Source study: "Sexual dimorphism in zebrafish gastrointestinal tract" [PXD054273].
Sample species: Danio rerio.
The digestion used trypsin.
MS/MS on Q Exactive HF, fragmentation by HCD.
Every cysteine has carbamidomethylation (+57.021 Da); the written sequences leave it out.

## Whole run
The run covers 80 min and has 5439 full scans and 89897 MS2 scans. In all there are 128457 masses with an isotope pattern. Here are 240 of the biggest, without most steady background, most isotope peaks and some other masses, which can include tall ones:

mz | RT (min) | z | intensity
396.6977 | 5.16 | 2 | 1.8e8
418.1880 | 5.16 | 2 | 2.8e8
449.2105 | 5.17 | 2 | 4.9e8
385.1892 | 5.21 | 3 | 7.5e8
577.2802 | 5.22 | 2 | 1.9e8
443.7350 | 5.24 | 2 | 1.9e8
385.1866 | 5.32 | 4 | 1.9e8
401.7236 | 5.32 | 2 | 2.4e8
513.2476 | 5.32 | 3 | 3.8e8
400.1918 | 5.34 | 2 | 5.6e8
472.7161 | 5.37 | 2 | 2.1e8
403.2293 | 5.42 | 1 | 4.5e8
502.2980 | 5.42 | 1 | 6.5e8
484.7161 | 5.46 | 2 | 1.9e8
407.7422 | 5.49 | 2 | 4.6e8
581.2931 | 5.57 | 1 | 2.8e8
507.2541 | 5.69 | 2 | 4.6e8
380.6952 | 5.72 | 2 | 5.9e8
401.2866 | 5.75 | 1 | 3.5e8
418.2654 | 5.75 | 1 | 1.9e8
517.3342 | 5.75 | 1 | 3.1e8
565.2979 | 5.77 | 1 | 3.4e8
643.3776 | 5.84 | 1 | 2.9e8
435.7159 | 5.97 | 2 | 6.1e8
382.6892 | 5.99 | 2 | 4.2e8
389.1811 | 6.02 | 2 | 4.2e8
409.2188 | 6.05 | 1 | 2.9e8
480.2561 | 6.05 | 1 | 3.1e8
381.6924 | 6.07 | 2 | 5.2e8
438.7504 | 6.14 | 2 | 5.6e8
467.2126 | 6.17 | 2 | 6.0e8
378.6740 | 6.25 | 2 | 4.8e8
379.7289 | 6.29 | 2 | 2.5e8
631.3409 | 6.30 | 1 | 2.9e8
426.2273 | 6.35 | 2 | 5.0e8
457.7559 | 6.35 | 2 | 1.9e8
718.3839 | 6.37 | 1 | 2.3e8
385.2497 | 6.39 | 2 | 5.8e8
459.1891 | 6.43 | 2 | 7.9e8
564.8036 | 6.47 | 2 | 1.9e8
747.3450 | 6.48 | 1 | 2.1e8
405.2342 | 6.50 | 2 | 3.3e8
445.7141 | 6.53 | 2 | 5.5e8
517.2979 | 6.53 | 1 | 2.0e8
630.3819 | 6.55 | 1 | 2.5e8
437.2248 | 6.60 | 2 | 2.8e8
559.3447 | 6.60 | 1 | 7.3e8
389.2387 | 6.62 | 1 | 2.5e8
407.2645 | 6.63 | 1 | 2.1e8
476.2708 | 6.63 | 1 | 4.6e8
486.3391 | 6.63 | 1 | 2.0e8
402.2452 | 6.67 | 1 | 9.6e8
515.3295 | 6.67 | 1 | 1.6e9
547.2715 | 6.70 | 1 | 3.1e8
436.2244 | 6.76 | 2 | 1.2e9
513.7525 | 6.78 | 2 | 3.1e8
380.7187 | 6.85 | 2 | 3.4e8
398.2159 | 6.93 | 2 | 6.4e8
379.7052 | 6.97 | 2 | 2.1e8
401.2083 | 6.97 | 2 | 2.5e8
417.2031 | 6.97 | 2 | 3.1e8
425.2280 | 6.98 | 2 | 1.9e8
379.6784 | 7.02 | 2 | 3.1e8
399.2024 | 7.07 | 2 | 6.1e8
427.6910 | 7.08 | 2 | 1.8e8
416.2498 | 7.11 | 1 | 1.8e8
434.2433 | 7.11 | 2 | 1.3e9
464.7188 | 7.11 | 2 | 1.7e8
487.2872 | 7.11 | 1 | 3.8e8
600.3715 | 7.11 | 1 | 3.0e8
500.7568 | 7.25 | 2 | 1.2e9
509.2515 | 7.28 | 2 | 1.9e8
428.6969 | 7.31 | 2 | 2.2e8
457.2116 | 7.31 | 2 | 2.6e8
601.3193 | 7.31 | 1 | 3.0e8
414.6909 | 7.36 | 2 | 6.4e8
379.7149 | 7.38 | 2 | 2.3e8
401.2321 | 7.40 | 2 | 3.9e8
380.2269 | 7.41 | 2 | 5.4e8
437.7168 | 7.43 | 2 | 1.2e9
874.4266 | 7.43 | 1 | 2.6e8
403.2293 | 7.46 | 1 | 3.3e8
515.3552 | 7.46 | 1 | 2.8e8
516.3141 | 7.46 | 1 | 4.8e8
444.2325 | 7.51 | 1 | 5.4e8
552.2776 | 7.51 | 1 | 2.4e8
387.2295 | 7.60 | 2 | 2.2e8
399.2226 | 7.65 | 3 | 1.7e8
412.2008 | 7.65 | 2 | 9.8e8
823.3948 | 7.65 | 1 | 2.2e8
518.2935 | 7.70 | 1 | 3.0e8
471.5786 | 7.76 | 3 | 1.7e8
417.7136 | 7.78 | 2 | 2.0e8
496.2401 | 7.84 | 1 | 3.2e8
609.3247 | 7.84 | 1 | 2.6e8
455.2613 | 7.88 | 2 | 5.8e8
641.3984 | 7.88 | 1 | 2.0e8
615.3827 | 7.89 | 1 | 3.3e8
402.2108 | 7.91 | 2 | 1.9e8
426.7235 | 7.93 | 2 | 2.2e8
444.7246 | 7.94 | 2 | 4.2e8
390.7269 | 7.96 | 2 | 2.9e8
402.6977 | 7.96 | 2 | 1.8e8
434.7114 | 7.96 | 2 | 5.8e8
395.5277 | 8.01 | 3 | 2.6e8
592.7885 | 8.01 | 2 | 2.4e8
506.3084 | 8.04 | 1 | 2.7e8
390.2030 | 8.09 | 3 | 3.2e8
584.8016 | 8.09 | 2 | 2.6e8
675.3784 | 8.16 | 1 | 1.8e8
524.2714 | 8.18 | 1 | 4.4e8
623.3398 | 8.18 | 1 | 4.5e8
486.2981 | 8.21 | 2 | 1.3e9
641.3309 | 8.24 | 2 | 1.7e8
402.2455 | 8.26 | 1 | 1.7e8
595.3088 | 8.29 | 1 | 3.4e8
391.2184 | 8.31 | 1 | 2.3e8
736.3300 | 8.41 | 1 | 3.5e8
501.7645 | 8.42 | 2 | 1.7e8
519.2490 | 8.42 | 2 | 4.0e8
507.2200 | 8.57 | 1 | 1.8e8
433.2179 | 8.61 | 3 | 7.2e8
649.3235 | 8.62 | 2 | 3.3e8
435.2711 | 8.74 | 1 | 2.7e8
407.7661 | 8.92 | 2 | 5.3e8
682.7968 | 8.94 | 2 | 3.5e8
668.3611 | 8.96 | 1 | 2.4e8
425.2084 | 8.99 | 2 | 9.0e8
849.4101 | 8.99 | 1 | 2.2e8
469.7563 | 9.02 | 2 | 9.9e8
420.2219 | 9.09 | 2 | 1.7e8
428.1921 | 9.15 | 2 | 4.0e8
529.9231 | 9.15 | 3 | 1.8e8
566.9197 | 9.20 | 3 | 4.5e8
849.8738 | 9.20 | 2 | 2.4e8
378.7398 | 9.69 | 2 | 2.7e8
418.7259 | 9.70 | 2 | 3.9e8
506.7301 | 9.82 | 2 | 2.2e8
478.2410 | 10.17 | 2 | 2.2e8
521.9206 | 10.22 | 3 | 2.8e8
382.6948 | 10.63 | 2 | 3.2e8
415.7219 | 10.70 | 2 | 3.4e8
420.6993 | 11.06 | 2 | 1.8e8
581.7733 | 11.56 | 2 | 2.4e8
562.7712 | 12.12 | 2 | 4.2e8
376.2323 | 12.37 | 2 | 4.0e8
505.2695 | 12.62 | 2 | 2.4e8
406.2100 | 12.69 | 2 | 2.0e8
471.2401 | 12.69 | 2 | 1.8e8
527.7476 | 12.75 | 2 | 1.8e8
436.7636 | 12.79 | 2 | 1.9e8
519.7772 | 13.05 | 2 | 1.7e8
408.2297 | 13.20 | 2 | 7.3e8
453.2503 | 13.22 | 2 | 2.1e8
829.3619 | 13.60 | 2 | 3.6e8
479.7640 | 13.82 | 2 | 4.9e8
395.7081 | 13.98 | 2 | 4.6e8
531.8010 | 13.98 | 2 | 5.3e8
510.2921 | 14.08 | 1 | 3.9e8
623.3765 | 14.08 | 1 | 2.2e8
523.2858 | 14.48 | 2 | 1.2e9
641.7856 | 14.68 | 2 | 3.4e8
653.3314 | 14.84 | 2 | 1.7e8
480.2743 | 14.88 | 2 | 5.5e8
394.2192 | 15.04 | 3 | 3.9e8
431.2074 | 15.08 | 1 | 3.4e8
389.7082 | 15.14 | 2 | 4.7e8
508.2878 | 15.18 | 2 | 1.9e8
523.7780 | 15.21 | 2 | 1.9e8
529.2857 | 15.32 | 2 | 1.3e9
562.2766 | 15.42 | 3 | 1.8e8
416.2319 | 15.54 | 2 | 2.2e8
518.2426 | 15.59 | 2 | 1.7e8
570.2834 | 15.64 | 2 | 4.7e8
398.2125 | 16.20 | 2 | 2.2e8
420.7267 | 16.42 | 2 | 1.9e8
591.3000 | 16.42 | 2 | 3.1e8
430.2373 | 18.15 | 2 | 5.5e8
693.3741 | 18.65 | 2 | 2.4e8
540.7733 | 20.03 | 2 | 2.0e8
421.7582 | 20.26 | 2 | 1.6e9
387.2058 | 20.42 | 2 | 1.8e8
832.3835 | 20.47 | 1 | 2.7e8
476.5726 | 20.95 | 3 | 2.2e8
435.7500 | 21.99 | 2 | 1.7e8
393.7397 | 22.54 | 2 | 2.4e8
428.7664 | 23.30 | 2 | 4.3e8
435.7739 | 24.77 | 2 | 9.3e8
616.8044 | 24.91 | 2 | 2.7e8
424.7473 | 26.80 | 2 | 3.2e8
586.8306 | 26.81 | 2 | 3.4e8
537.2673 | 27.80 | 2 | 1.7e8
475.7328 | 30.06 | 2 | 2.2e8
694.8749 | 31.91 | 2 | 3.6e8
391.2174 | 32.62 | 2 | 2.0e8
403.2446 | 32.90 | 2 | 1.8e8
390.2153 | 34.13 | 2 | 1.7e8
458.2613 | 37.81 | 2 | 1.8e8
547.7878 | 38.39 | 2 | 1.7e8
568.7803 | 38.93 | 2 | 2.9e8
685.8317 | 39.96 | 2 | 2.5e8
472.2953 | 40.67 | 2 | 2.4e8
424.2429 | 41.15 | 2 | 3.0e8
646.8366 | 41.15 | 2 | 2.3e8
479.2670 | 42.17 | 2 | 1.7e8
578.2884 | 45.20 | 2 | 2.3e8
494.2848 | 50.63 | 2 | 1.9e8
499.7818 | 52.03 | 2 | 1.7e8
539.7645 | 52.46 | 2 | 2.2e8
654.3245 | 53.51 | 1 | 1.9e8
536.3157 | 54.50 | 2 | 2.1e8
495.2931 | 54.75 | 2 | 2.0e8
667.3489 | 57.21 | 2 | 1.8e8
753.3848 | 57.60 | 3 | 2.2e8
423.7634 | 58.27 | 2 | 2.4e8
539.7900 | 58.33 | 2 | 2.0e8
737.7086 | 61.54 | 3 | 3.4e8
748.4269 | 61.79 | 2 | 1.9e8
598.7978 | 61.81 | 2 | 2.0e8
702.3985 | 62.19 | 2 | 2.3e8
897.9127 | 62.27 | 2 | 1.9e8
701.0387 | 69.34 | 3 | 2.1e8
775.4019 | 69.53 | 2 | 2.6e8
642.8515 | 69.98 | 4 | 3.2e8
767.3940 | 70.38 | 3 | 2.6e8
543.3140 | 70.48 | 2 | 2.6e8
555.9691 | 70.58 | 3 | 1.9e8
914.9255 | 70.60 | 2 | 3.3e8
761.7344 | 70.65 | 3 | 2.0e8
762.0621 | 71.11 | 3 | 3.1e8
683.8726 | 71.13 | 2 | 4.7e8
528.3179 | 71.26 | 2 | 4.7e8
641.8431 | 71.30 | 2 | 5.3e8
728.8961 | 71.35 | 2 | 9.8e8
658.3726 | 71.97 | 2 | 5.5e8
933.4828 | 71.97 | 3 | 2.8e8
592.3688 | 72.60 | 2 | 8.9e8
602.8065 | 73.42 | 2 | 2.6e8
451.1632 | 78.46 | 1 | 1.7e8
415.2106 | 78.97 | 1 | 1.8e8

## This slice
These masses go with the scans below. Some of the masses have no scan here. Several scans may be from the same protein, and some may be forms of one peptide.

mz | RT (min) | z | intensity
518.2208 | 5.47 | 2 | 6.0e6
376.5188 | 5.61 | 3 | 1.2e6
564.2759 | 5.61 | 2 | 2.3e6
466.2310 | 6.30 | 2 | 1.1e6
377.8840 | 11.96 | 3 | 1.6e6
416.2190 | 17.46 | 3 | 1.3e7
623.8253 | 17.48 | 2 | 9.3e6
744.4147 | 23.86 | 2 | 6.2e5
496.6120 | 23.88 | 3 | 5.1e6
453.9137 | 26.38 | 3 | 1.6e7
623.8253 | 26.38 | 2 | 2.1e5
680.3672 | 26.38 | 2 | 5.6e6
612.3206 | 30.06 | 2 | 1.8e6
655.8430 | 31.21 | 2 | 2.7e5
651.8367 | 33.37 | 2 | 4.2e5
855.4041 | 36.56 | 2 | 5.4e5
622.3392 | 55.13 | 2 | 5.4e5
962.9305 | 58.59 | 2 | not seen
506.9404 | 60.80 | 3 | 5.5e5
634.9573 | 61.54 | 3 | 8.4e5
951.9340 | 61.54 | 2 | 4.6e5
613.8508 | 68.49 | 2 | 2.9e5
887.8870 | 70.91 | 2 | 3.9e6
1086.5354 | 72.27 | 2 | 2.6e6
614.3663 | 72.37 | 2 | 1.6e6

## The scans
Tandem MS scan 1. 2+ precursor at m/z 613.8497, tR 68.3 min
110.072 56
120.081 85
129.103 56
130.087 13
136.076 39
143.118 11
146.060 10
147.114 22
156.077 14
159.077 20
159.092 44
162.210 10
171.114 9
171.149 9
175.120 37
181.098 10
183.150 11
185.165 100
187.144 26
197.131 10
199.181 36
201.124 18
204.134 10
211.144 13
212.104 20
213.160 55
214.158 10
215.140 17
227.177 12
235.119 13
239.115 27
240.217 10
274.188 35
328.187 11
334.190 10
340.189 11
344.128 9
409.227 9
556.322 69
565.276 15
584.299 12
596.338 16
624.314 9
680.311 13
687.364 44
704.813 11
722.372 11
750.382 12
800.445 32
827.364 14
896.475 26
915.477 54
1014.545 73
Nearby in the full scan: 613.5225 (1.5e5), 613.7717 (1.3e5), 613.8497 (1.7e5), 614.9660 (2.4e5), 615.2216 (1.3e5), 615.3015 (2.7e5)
Proposed sequence: LVVDLMPNGLR (secure, 99%)
Source protein: Sodium/glucose cotransporter 1 (slc5a1, Q6NWE6)
Explained peaks: y1+ = 175.120; a2+ = 185.165; b2+ = 213.160; internal-VDL = 328.187; y5+ = 556.322; y6+ = 687.364; y7+ = 800.445; y8+ = 915.477; y9+ = 1014.545

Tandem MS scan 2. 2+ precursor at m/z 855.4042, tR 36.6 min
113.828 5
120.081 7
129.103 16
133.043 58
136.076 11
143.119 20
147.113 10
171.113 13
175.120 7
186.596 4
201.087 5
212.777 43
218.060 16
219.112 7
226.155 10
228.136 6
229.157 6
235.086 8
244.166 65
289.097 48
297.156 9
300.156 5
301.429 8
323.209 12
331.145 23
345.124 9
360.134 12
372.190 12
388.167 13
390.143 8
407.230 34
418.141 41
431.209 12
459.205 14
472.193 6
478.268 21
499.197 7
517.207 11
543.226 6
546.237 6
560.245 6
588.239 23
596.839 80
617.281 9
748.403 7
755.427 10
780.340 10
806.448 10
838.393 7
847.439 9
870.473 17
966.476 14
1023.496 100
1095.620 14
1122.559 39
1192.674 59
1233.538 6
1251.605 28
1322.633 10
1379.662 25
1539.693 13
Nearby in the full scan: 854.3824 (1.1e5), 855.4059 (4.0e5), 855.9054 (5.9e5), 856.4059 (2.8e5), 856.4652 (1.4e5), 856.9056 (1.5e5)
Proposed sequence: AVCGAEVGCTNIAYPK (secure, 99%)
Source protein: Sodium/glucose cotransporter 1 (slc5a1, Q6NWE6)
Explained peaks: y1-H2O+ = 129.103; imm(C(cam)) = 133.043; imm(Y) = 136.076; a2+ = 143.119; y1+ = 147.113; b2+ = 171.113; internal-AE = 201.087; internal-CG = 218.060; y2-H2O+ = 226.155; internal-NI = 228.136; y2+ = 244.166; internal-CGA = 289.097; internal-AEV = 300.156; b3+ = 331.145; b4+ = 388.167; y3+ = 407.230; internal-CGAE = 418.141; a5+ = 431.209; b5+ = 459.205; y4+ = 478.268; b6+ = 588.239; y7+ = 806.448; y8+ = 966.476; y9+ = 1023.496; y10+ = 1122.559; y11+ = 1251.605; y12+ = 1322.633; y13+ = 1379.662; y14+ = 1539.693

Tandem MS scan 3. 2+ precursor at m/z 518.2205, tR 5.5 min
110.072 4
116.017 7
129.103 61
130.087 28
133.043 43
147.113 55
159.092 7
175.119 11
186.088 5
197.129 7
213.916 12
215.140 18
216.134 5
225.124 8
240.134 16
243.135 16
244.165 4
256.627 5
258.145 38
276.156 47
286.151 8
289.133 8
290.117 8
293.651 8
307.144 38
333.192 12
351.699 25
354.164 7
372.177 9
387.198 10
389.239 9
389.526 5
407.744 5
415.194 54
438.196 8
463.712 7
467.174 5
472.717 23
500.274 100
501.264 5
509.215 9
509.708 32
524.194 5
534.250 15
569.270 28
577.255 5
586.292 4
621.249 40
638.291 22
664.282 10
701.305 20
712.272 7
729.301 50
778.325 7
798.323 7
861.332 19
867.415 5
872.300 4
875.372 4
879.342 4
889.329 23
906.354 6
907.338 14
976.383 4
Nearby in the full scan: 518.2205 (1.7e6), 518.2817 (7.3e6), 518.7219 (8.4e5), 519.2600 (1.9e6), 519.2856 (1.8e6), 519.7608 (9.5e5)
Proposed sequence: REEPGCCK (secure, 99%)
Source protein: Sodium/glucose cotransporter 1 (slc5a1, Q6NWE6)
Explained peaks: y1-H2O+ = 129.103; y1-NH3+ = 130.087; imm(C(cam)) = 133.043; y1+ = 147.113; b4++ = 256.627; b2+ = 286.151; y2-H2O+ = 289.133; y2-NH3+ = 290.117; y2+ = 307.144; a3+ = 387.198; b3+ = 415.194; y3+ = 467.174; p-H2O++ = 509.215; p-NH3++ = 509.708; y4+ = 524.194; b5+ = 569.270; y5+ = 621.249; a6+ = 701.305; b6-NH3+ = 712.272; b6+ = 729.301; y7-H2O+ = 861.332; b7-NH3+ = 872.300; y7+ = 879.342; b7+ = 889.329

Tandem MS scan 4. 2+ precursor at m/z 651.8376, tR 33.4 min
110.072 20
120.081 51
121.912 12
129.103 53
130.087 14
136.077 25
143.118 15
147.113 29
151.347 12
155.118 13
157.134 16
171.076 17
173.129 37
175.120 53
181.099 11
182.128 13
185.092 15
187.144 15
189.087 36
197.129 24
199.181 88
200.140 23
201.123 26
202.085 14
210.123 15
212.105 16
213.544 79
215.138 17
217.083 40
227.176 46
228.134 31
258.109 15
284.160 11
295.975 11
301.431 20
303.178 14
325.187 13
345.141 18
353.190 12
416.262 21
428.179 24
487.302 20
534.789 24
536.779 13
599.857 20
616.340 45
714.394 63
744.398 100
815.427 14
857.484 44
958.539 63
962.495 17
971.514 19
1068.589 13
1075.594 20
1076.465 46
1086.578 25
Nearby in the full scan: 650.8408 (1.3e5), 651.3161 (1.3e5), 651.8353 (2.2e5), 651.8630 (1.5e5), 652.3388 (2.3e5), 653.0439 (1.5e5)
Proposed sequence: SEQTLQEALQR (secure, 99%)
Source protein: Zgc:92481 (vwa5a, Q66HV5)
Explained peaks: y1+ = 175.120; a2+ = 189.087; b2+ = 217.083; y2+ = 303.178; b3+ = 345.141; y3+ = 416.262; b4-H2O+ = 428.179; y4+ = 487.302; y9-H2O++ = 534.789; y5+ = 616.340; y6+ = 744.398; y7+ = 857.484; y8+ = 958.539; y9-H2O+ = 1068.589; y9+ = 1086.578

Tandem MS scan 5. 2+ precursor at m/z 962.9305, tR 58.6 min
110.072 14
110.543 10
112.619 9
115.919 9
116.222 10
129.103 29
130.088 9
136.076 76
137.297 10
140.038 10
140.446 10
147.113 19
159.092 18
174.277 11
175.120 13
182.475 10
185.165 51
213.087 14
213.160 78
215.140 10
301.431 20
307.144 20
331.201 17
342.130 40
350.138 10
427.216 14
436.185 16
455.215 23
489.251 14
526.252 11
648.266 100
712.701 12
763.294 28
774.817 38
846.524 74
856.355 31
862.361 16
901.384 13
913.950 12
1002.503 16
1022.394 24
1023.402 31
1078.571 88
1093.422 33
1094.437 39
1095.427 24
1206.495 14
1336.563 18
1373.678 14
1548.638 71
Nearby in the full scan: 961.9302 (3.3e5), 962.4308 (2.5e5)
Proposed sequence: VLYPDEIACVDPDECK isolated at M+2 (secure, 99%)
Source protein: Sodium/glucose cotransporter 1 (slc5a1, Q6NWE6)
Explained peaks: y1-H2O+ = 129.103; y1-NH3+ = 130.088; imm(Y) = 136.076; y1+ = 147.113; a2+ = 185.165; b2+ = 213.160; y2+ = 307.144; internal-PDE = 342.130; y3+ = 436.185; internal-PDEI = 455.215; internal-PDEIA = 526.252; y5+ = 648.266; y6+ = 763.294; y7+ = 862.361; y8+ = 1022.394; y8+ iso1 = 1023.402; y9+ = 1093.422

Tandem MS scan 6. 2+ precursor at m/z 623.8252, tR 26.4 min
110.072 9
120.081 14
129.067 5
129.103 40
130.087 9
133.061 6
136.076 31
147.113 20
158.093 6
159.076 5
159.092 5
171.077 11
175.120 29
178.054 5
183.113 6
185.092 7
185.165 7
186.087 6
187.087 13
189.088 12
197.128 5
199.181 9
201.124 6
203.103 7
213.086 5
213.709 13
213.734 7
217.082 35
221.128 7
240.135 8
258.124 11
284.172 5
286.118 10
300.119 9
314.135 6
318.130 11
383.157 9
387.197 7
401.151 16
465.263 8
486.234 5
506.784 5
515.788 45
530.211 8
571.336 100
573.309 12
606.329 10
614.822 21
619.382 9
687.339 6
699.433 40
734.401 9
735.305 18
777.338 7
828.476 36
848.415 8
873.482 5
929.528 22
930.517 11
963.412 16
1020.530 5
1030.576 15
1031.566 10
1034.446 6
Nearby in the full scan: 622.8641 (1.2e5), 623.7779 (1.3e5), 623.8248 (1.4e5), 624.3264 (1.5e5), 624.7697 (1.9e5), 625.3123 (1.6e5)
Proposed sequence: TDTTEKPLWR (secure, 99%)
Source protein: Sodium/glucose cotransporter 1 (slc5a1, Q6NWE6)
Explained peaks: y1-NH3+ = 158.093; imm(W) = 159.092; y1+ = 175.120; internal-TT-H2O = 185.092; a2+ = 189.088; internal-TT = 203.103; b2+ = 217.082; b3-H2O+ = 300.119; b3+ = 318.130; y7++ = 465.263; y8-H2O++ = 506.784; y8++ = 515.788; b5-H2O+ = 530.211; y4+ = 571.336; y9++ = 573.309; p-H2O++ = 614.822; y5+ = 699.433; y6+ = 828.476; y7+ = 929.528; y8+ = 1030.576

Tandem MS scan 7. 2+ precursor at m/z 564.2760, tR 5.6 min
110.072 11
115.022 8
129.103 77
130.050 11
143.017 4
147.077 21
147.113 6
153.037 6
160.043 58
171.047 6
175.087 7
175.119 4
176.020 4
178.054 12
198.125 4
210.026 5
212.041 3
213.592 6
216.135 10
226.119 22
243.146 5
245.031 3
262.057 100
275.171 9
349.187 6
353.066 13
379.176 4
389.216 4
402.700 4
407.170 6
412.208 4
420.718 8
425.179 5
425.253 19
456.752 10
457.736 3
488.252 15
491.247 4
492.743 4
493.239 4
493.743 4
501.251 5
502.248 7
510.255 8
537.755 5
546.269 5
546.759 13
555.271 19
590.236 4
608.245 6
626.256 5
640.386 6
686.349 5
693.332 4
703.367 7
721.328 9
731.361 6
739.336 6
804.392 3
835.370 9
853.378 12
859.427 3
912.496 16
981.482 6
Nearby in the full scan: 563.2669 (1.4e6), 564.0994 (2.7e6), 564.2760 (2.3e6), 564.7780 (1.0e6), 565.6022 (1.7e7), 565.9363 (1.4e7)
Proposed sequence: EGTHGGSLNKQ (secure, 99%)
Source protein: Profilin (pfn2a, Q7ZVJ0)
Explained peaks: imm(H) = 110.072; y1-NH3+ = 130.050; y1+ = 147.077; y2+ = 275.171; y3+ = 389.216; b4-H2O+ = 407.170; y8-NH3++ = 412.208; y8++ = 420.718; b4+ = 425.179; b10++ = 491.247; p-H2O++ = 555.271; b7-H2O+ = 608.245; b7+ = 626.256; y7-NH3+ = 686.349; y7+ = 703.367; b8-H2O+ = 721.328; b8+ = 739.336; b9-H2O+ = 835.370; b9+ = 853.378; b10+ = 981.482

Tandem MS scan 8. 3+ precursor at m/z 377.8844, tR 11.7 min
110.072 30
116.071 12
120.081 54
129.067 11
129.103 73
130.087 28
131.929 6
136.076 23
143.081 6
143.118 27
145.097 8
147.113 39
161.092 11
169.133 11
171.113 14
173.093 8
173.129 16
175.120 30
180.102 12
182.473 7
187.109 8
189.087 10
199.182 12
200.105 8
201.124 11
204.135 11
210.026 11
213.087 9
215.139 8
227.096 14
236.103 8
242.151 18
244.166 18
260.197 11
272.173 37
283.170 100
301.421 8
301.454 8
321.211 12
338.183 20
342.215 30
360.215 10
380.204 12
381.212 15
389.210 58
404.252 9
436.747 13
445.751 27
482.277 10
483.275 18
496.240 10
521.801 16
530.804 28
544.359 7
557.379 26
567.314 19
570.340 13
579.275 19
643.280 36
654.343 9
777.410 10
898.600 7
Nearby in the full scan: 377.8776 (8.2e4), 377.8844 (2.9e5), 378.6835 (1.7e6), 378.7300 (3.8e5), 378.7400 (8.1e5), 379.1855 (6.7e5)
Proposed sequence: AGLLPDHRPR (secure, 99%)
Source protein: Large ribosomal subunit protein mL66 (mrps18a, Q5TYW5)
Explained peaks: imm(H) = 110.072; b2+ = 129.067; y1+ = 175.120; b3+ = 242.151; y2+ = 272.173; y4++ = 283.170; y6-H2O++ = 380.204; y6++ = 389.210; y7-H2O++ = 436.747; y7++ = 445.751; y9-H2O++ = 521.801; y9++ = 530.804; b6+ = 567.314; y6+ = 777.410

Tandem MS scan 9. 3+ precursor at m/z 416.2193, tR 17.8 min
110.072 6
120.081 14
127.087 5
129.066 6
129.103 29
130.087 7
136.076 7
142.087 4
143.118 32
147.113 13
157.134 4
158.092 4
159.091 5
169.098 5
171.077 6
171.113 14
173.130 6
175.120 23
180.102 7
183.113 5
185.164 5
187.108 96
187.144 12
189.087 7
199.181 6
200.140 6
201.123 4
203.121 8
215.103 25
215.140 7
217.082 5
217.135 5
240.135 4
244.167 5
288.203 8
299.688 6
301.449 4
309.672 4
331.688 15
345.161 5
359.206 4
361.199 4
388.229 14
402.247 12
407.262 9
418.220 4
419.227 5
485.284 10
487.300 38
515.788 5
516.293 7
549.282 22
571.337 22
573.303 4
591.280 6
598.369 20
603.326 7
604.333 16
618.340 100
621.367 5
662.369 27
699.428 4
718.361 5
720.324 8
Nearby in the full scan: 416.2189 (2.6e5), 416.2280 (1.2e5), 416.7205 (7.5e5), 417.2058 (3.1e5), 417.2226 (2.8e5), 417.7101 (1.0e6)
Same neutral mass as scan 6, in a different charge state, but 9 min earlier. Shared peaks include that scan's b2+, y1+, y4+, y5+, y8++ and y9++.
Proposed sequence: TDTTEKPLWR (probable, 90%)
Source protein: Sodium/glucose cotransporter 1 (slc5a1, Q6NWE6)
Explained peaks: y1-NH3+ = 158.092; imm(W) = 159.091; y1+ = 175.120; a2+ = 189.087; b2+ = 217.082; y2+ = 361.199; y8++ = 515.788; y8++ iso1 = 516.293; y4+ = 571.337; y9++ = 573.303; y5+ = 699.428

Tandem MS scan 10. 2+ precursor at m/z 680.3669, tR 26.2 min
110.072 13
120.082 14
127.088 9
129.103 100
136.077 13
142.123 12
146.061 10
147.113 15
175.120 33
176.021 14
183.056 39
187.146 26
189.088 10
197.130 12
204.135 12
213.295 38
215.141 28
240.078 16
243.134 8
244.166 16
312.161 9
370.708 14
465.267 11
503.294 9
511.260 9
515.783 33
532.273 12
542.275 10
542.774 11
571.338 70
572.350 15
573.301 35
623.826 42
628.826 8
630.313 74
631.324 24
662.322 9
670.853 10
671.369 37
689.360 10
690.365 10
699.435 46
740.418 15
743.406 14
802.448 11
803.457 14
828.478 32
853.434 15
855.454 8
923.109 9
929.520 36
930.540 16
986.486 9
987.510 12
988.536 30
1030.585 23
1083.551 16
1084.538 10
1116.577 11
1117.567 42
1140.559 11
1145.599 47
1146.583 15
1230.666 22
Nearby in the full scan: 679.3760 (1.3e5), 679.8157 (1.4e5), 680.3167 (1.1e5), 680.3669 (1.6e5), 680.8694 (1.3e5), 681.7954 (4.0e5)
Compared with scan 9, this peptide measures about 113.08 Da heavier. Shared peaks include that scan's y1+, y4+, y5+, y8++ and y9++.
Proposed sequence: LTDTTEKPLWR (secure, 99%)
Source protein: Sodium/glucose cotransporter 1 (slc5a1, Q6NWE6)
Explained peaks: y1+ = 175.120; a2+ = 187.146; b2-H2O+ = 197.130; b2+ = 215.141; b3-H2O+ = 312.161; y7++ = 465.267; y8++ = 515.783; y4+ = 571.338; y9++ = 573.301; y10++ = 623.826; p-H2O++ = 671.369; y5+ = 699.435; y6+ = 828.478; y7+ = 929.520; y8+ = 1030.585; y9+ = 1145.599

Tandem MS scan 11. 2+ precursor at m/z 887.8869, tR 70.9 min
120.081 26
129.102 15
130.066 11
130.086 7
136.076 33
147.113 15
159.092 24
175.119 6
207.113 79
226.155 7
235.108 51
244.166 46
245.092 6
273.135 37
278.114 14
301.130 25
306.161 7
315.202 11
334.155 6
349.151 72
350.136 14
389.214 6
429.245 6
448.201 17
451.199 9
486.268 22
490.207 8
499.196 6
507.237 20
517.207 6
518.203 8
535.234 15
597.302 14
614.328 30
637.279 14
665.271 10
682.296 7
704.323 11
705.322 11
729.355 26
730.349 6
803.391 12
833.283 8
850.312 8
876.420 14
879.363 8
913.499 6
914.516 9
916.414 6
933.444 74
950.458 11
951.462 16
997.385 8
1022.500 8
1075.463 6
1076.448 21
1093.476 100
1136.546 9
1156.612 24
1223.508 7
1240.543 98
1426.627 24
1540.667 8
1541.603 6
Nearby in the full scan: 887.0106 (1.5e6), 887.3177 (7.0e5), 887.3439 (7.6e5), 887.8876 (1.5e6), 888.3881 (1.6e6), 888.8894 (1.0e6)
Proposed sequence: AYNWFCGFDQGNAPK (secure, 99%)
Source protein: Sodium/glucose cotransporter 1 (slc5a1, Q6NWE6)
Explained peaks: imm(F) = 120.081; y1-H2O+ = 129.102; y1-NH3+ = 130.086; imm(Y) = 136.076; y1+ = 147.113; imm(W) = 159.092; a2+ = 207.113; y2-H2O+ = 226.155; b2+ = 235.108; y2+ = 244.166; internal-NW-CO = 273.135; internal-YN = 278.114; internal-NW = 301.130; internal-WF-CO = 306.161; y3+ = 315.202; internal-WF = 334.155; b3+ = 349.151; y4+ = 429.245; internal-NWF = 448.201; y5+ = 486.268; a4+ = 507.237; b4-NH3+ = 518.203; b4+ = 535.234; y6-NH3+ = 597.302; y6+ = 614.328; b5-NH3+ = 665.271; b5+ = 682.296; y7+ = 729.355; y8+ = 876.420; y9-NH3+ = 916.414; y9+ = 933.444; y10-H2O+ = 1075.463; y10-NH3+ = 1076.448; y10+ = 1093.476; y11-NH3+ = 1223.508; y11+ = 1240.543; y12+ = 1426.627; y13+ = 1540.667

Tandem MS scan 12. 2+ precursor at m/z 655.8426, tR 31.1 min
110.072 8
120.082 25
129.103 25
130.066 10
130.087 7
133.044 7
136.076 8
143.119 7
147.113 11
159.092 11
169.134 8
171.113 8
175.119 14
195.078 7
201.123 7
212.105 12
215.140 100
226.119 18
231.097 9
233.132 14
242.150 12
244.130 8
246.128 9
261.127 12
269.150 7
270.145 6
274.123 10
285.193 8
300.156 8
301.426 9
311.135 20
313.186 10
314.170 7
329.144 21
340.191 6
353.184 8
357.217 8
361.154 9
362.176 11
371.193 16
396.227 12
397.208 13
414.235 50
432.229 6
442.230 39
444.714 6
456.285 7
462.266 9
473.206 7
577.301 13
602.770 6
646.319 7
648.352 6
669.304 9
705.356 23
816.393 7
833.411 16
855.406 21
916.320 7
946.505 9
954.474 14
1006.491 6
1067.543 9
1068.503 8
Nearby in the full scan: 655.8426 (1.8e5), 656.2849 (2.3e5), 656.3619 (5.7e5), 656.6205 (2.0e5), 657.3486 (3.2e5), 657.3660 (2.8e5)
Proposed sequence: DKLVSVGTCFGK (probable, 90%)
Source protein: 60S ribosome subunit biogenesis protein NIP7 homolog (nip7, Q503P2)
Explained peaks: imm(F) = 120.082; y1-H2O+ = 129.103; y1-NH3+ = 130.087; imm(C(cam)) = 133.044; y1+ = 147.113; b2-H2O+ = 226.119; b2+ = 244.130; b6-NH3++ = 313.186; b3-NH3+ = 340.191; b3+ = 357.217; b4+ = 456.285; y6+ = 669.304; y8+ = 855.406; y9+ = 954.474

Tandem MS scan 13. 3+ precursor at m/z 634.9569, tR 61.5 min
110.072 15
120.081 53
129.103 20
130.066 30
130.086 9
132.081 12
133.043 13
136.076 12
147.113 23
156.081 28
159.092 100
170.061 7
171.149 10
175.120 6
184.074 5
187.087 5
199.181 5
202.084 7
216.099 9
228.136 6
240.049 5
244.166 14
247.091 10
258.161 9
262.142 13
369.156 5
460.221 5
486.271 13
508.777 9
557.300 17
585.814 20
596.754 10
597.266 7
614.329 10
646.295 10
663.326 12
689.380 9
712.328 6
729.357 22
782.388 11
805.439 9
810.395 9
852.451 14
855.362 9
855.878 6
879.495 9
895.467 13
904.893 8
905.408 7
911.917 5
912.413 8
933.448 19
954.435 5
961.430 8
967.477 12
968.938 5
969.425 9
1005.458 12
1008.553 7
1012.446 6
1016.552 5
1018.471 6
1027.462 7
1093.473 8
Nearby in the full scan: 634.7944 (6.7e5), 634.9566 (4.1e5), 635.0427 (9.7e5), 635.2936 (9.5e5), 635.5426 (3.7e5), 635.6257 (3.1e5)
Compared with scan 11, the neutral mass is about 128.09 Da heavier. Recurring here: that scan's y1+, y2+, y5+, y6+, y7+, y9+ and y10+. Shifted by that mass: that scan's b4+ to 663.326 (b5+ here), b5+ to 810.395 (b6+ here).
Proposed sequence: KAYNWFCGFDQGNAPK (secure, 99%)
Source protein: Sodium/glucose cotransporter 1 (slc5a1, Q6NWE6)
Explained peaks: imm(F) = 120.081; y1-H2O+ = 129.103; y1-NH3+ = 130.086; imm(C(cam)) = 133.043; imm(Y) = 136.076; y1+ = 147.113; imm(W) = 159.092; y2+ = 244.166; b4-NH3+ = 460.221; y5+ = 486.271; y6+ = 614.329; b5-NH3+ = 646.295; b5+ = 663.326; y7-NH3+ = 712.328; y7+ = 729.357; b6+ = 810.395; y9+ = 933.448; b8+ = 1027.462; y10+ = 1093.473

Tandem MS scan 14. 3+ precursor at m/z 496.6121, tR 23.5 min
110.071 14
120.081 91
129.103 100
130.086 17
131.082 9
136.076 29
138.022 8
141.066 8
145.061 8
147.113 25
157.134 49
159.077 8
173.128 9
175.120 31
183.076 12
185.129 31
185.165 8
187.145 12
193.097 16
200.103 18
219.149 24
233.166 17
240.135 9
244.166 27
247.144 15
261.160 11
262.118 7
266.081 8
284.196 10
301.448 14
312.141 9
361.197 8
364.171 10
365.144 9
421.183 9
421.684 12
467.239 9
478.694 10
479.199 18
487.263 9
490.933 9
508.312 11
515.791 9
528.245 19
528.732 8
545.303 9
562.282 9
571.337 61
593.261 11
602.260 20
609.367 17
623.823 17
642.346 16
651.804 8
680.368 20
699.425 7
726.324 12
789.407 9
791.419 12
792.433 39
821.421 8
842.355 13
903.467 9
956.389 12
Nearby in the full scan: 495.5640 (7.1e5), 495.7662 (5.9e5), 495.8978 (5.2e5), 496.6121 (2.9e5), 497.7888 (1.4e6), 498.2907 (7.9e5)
Compared with scan 10, the neutral mass is about 128.10 Da heavier. Recurring here: that scan's y1+, y4+, y5+, y8++ and y10++.
Proposed sequence: KLTDTTEKPLWR (secure, 99%)
Source protein: Sodium/glucose cotransporter 1 (slc5a1, Q6NWE6)
Explained peaks: y1+ = 175.120; y2+ = 361.197; p-NH3+++ = 490.933; y8++ = 515.791; y4+ = 571.337; y10++ = 623.823; b6-H2O+ = 642.346; y11++ = 680.368; y5+ = 699.425; b7+ = 789.407

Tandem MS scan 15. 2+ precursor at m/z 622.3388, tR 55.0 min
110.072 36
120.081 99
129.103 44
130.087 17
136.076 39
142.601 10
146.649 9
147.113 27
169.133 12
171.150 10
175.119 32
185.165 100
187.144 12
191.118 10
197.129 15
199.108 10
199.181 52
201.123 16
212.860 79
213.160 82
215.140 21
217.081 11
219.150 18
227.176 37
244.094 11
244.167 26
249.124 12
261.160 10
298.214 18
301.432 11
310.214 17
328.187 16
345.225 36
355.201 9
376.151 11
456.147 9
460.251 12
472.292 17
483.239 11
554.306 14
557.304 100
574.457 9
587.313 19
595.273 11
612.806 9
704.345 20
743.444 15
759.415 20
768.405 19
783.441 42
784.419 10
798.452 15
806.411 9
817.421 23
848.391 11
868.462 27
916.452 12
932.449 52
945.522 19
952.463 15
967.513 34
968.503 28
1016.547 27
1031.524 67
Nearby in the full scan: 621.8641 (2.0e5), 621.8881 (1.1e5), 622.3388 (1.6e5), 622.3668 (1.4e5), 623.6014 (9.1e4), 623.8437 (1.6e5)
Relative to scan 1, this peptide measures about 16.98 Da heavier. Shared peaks include scan 1's b2+ and y1+. Shifted by that mass: scan 1's y6+ to 704.345, y7+ to 817.421, y8+ to 932.449, y9+ to 1031.524.
Proposed sequence: LVVDLM[+15.9949]PN[+0.9840]GLR (secure, 99%)
Source protein: Sodium/glucose cotransporter 1 (slc5a1, Q6NWE6)
Explained peaks: y1+ = 175.119; a2+ = 185.165; b2+ = 213.160; internal-VDL = 328.187; y3+ = 345.225; internal-DLM[+15.9949] = 376.151; y4+ = 460.251; y5+ = 557.304; y6+ = 704.345; b7+ = 784.419; y7+ = 817.421; y8+ = 932.449; y9+ = 1031.524

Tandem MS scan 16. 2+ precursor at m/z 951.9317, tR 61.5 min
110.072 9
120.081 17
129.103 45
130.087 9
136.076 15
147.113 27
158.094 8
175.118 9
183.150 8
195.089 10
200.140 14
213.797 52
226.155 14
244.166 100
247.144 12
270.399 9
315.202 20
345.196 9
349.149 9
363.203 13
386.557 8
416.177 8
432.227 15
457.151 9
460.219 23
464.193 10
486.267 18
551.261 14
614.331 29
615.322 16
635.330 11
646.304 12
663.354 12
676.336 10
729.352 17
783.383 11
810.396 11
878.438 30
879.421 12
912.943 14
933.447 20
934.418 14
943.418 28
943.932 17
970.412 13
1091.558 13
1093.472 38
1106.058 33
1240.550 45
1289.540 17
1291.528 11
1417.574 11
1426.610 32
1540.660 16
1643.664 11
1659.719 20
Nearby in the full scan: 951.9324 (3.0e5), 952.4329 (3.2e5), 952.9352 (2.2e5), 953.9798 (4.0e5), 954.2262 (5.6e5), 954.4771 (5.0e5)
The same neutral mass as scan 13, in a different charge state and at about the same time. Shared peaks include scan 13's b6+, y1+, y2+, y5+, y6+, y7+, y9+ and y10+.
Proposed sequence: KAYNWFCGFDQGNAPK (secure, 99%)
Source protein: Sodium/glucose cotransporter 1 (slc5a1, Q6NWE6)
Explained peaks: imm(F) = 120.081; y1-H2O+ = 129.103; y1-NH3+ = 130.087; imm(Y) = 136.076; y1+ = 147.113; b2+ = 200.140; y2-H2O+ = 226.155; y2+ = 244.166; y3+ = 315.202; b3-H2O+ = 345.196; internal-AYN = 349.149; b3+ = 363.203; b4-NH3+ = 460.219; internal-YNW = 464.193; y5+ = 486.267; y6+ = 614.331; b5-NH3+ = 646.304; y7+ = 729.352; b6+ = 810.396; y9+ = 933.447; p-NH3++ = 943.418; b7+ = 970.412; y10+ = 1093.472; y11+ = 1240.550; b10+ = 1289.540; b11+ = 1417.574; y12+ = 1426.610; y13+ = 1540.660; b14+ = 1659.719

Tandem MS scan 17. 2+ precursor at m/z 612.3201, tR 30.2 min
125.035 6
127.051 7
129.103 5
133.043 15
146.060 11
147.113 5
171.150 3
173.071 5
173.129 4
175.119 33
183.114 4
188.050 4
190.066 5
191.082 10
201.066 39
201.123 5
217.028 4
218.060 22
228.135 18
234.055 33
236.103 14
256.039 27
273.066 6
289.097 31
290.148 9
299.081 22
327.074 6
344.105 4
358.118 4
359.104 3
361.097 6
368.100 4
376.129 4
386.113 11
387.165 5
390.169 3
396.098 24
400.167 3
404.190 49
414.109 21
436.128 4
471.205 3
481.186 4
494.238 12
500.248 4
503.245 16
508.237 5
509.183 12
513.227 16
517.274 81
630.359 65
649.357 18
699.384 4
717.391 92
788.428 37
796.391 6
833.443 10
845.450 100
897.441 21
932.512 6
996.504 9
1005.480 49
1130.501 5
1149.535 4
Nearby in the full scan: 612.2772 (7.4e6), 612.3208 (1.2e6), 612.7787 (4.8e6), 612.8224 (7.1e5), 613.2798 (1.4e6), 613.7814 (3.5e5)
Proposed sequence: AGVVTM[+15.9949]PEYLK (probable, 90%)
Source protein: Sodium/glucose cotransporter 1 (slc5a1, Q6NWE6)
Explained peaks: y1-H2O+ = 129.103; y1+ = 147.113; b3+ = 228.135; y5+ = 649.357; y6+ = 796.391; y7-CH4SO+ = 833.443; y7+ = 897.441; y8-CH4SO+ = 932.512; y8+ = 996.504

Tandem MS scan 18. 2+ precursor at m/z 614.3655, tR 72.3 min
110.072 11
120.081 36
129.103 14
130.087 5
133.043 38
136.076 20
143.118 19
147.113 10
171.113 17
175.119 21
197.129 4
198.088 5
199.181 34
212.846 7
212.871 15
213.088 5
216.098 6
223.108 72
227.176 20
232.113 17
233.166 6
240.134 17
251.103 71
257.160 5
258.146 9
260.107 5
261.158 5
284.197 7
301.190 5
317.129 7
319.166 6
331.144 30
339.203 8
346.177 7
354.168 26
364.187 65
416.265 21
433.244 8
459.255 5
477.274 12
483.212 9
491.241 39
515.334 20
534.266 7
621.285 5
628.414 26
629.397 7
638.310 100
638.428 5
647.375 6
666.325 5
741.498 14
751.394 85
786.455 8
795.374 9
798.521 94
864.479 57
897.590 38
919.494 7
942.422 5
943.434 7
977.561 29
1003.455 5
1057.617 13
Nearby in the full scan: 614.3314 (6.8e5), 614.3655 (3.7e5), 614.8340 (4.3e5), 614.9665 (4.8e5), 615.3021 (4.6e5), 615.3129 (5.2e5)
Proposed sequence: GLCVGLLVGLAR (secure, 99%)
Source protein: Sodium/glucose cotransporter 1 (slc5a1, Q6NWE6)
Explained peaks: imm(C(cam)) = 133.043; a2+ = 143.118; b2+ = 171.113; y1+ = 175.119; internal-GLL = 284.197; internal-CVG = 317.129; b3+ = 331.144; y4+ = 416.265; y5+ = 515.334; y6+ = 628.414; y7+ = 741.498; y8+ = 798.521; y9+ = 897.590; y10+ = 1057.617

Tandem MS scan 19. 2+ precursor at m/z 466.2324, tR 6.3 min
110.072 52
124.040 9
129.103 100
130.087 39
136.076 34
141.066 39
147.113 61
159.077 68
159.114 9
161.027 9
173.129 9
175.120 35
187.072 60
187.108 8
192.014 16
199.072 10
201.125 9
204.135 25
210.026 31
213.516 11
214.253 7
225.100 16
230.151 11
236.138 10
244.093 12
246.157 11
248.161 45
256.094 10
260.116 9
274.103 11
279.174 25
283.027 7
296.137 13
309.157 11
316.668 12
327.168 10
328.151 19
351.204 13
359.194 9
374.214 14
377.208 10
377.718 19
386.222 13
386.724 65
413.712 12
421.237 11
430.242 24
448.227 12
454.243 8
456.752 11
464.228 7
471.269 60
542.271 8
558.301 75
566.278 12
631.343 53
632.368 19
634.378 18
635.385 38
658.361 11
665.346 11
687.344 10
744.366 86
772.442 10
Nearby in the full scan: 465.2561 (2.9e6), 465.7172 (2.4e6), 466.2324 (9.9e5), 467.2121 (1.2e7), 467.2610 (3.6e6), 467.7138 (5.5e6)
Proposed sequence: EGSVGQQAR (secure, 99%)
Source protein: FHF complex subunit HOOK-interacting protein 1A (fhip1aa, A0AC58JM56)
Explained peaks: a2+ = 159.077; y1+ = 175.120; b2+ = 187.072; y2+ = 246.157; b3-H2O+ = 256.094; b3+ = 274.103; y3+ = 374.214; y5-NH3+ = 542.271; y6+ = 658.361
Probable co-eluting peptide: GEGESPQAR/2 at m/z 465.72, with b3+ = 244.093; y4+ = 471.269; y5+ = 558.301; y6+ = 687.344; y7+ = 744.366

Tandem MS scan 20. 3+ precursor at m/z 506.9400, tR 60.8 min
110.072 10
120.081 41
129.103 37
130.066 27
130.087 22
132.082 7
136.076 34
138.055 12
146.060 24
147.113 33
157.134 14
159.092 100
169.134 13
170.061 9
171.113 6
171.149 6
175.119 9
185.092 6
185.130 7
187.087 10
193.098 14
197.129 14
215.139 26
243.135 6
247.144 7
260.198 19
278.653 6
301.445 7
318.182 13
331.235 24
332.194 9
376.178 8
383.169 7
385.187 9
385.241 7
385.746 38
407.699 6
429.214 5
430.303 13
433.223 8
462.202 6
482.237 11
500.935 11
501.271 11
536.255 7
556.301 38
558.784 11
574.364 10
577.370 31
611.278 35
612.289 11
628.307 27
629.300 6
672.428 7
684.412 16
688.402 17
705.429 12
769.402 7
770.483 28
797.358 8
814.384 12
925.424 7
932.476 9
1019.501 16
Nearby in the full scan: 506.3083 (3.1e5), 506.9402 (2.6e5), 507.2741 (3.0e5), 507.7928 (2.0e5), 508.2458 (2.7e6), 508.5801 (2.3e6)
Proposed sequence: QDRVEWQFVALK (secure, 99%)
Source protein: Zgc:92481 (vwa5a, Q66HV5)
Explained peaks: imm(F) = 120.081; y1-H2O+ = 129.103; y1-NH3+ = 130.087; y1+ = 147.113; internal-AL-CO = 157.134; imm(W) = 159.092; internal-VA = 171.113; internal-AL = 185.130; internal-FV = 247.144; y2+ = 260.198; internal-FVA = 318.182; y3+ = 331.235; b3-NH3+ = 383.169; b6++ = 407.699; y4+ = 430.303; b4-NH3+ = 482.237; p-H2O+++ = 500.935; p-NH3+++ = 501.271; b8-H2O++ = 536.255; y5+ = 577.370; b5-NH3+ = 611.278; b5+ = 628.307; y6-NH3+ = 688.402; y6+ = 705.429; b6-NH3+ = 797.358; b6+ = 814.384; b7-NH3+ = 925.424

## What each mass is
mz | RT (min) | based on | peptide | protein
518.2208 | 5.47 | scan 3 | REEPGCCK | slc5a1
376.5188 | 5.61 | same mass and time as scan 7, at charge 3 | EGTHGGSLNKQ | pfn2a
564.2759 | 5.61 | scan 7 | EGTHGGSLNKQ | pfn2a
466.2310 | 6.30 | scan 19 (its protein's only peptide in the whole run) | EGSVGQQAR | fhip1aa (rests on one peptide)
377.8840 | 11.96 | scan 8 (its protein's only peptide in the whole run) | AGLLPDHRPR | mrps18a (rests on one peptide)
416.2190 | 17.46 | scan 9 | TDTTEKPLWR | slc5a1
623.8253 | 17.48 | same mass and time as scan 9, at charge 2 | TDTTEKPLWR | slc5a1
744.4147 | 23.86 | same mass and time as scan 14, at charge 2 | KLTDTTEKPLWR | slc5a1
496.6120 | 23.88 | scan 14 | KLTDTTEKPLWR | slc5a1
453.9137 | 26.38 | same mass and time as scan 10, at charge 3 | LTDTTEKPLWR | slc5a1
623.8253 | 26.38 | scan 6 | TDTTEKPLWR | slc5a1
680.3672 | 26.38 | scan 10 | LTDTTEKPLWR | slc5a1
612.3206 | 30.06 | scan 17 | AGVVTM[+15.9949]PEYLK | slc5a1
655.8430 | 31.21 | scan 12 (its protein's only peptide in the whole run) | DKLVSVGTCFGK | nip7 (rests on one peptide)
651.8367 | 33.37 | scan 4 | SEQTLQEALQR | vwa5a
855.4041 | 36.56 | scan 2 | AVCGAEVGCTNIAYPK | slc5a1
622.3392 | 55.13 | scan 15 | LVVDLM[+15.9949]PN[+0.9840]GLR | slc5a1
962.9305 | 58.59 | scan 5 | VLYPDEIACVDPDECK isolated at M+2 | slc5a1
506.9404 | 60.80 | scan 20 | QDRVEWQFVALK | vwa5a
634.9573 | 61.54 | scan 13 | KAYNWFCGFDQGNAPK | slc5a1
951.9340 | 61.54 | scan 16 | KAYNWFCGFDQGNAPK | slc5a1
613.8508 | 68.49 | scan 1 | LVVDLMPNGLR | slc5a1
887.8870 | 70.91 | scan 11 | AYNWFCGFDQGNAPK | slc5a1
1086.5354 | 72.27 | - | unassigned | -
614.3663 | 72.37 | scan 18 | GLCVGLLVGLAR | slc5a1

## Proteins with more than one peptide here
- Scans 1, 2, 3, 5, 6, 9, 10, 11, 13, 14, 15, 16, 17 and 18: 11 peptides of Sodium/glucose cotransporter 1 (slc5a1, Q6NWE6). These scans cover residues 123-133, 334-376, 485-496, 590-613 and 625-636 of its 658 residues.
- Scans 4 and 20: 2 peptides of Zgc:92481 (vwa5a, Q66HV5). These scans cover residues 343-353 and 758-769 of its 804 residues.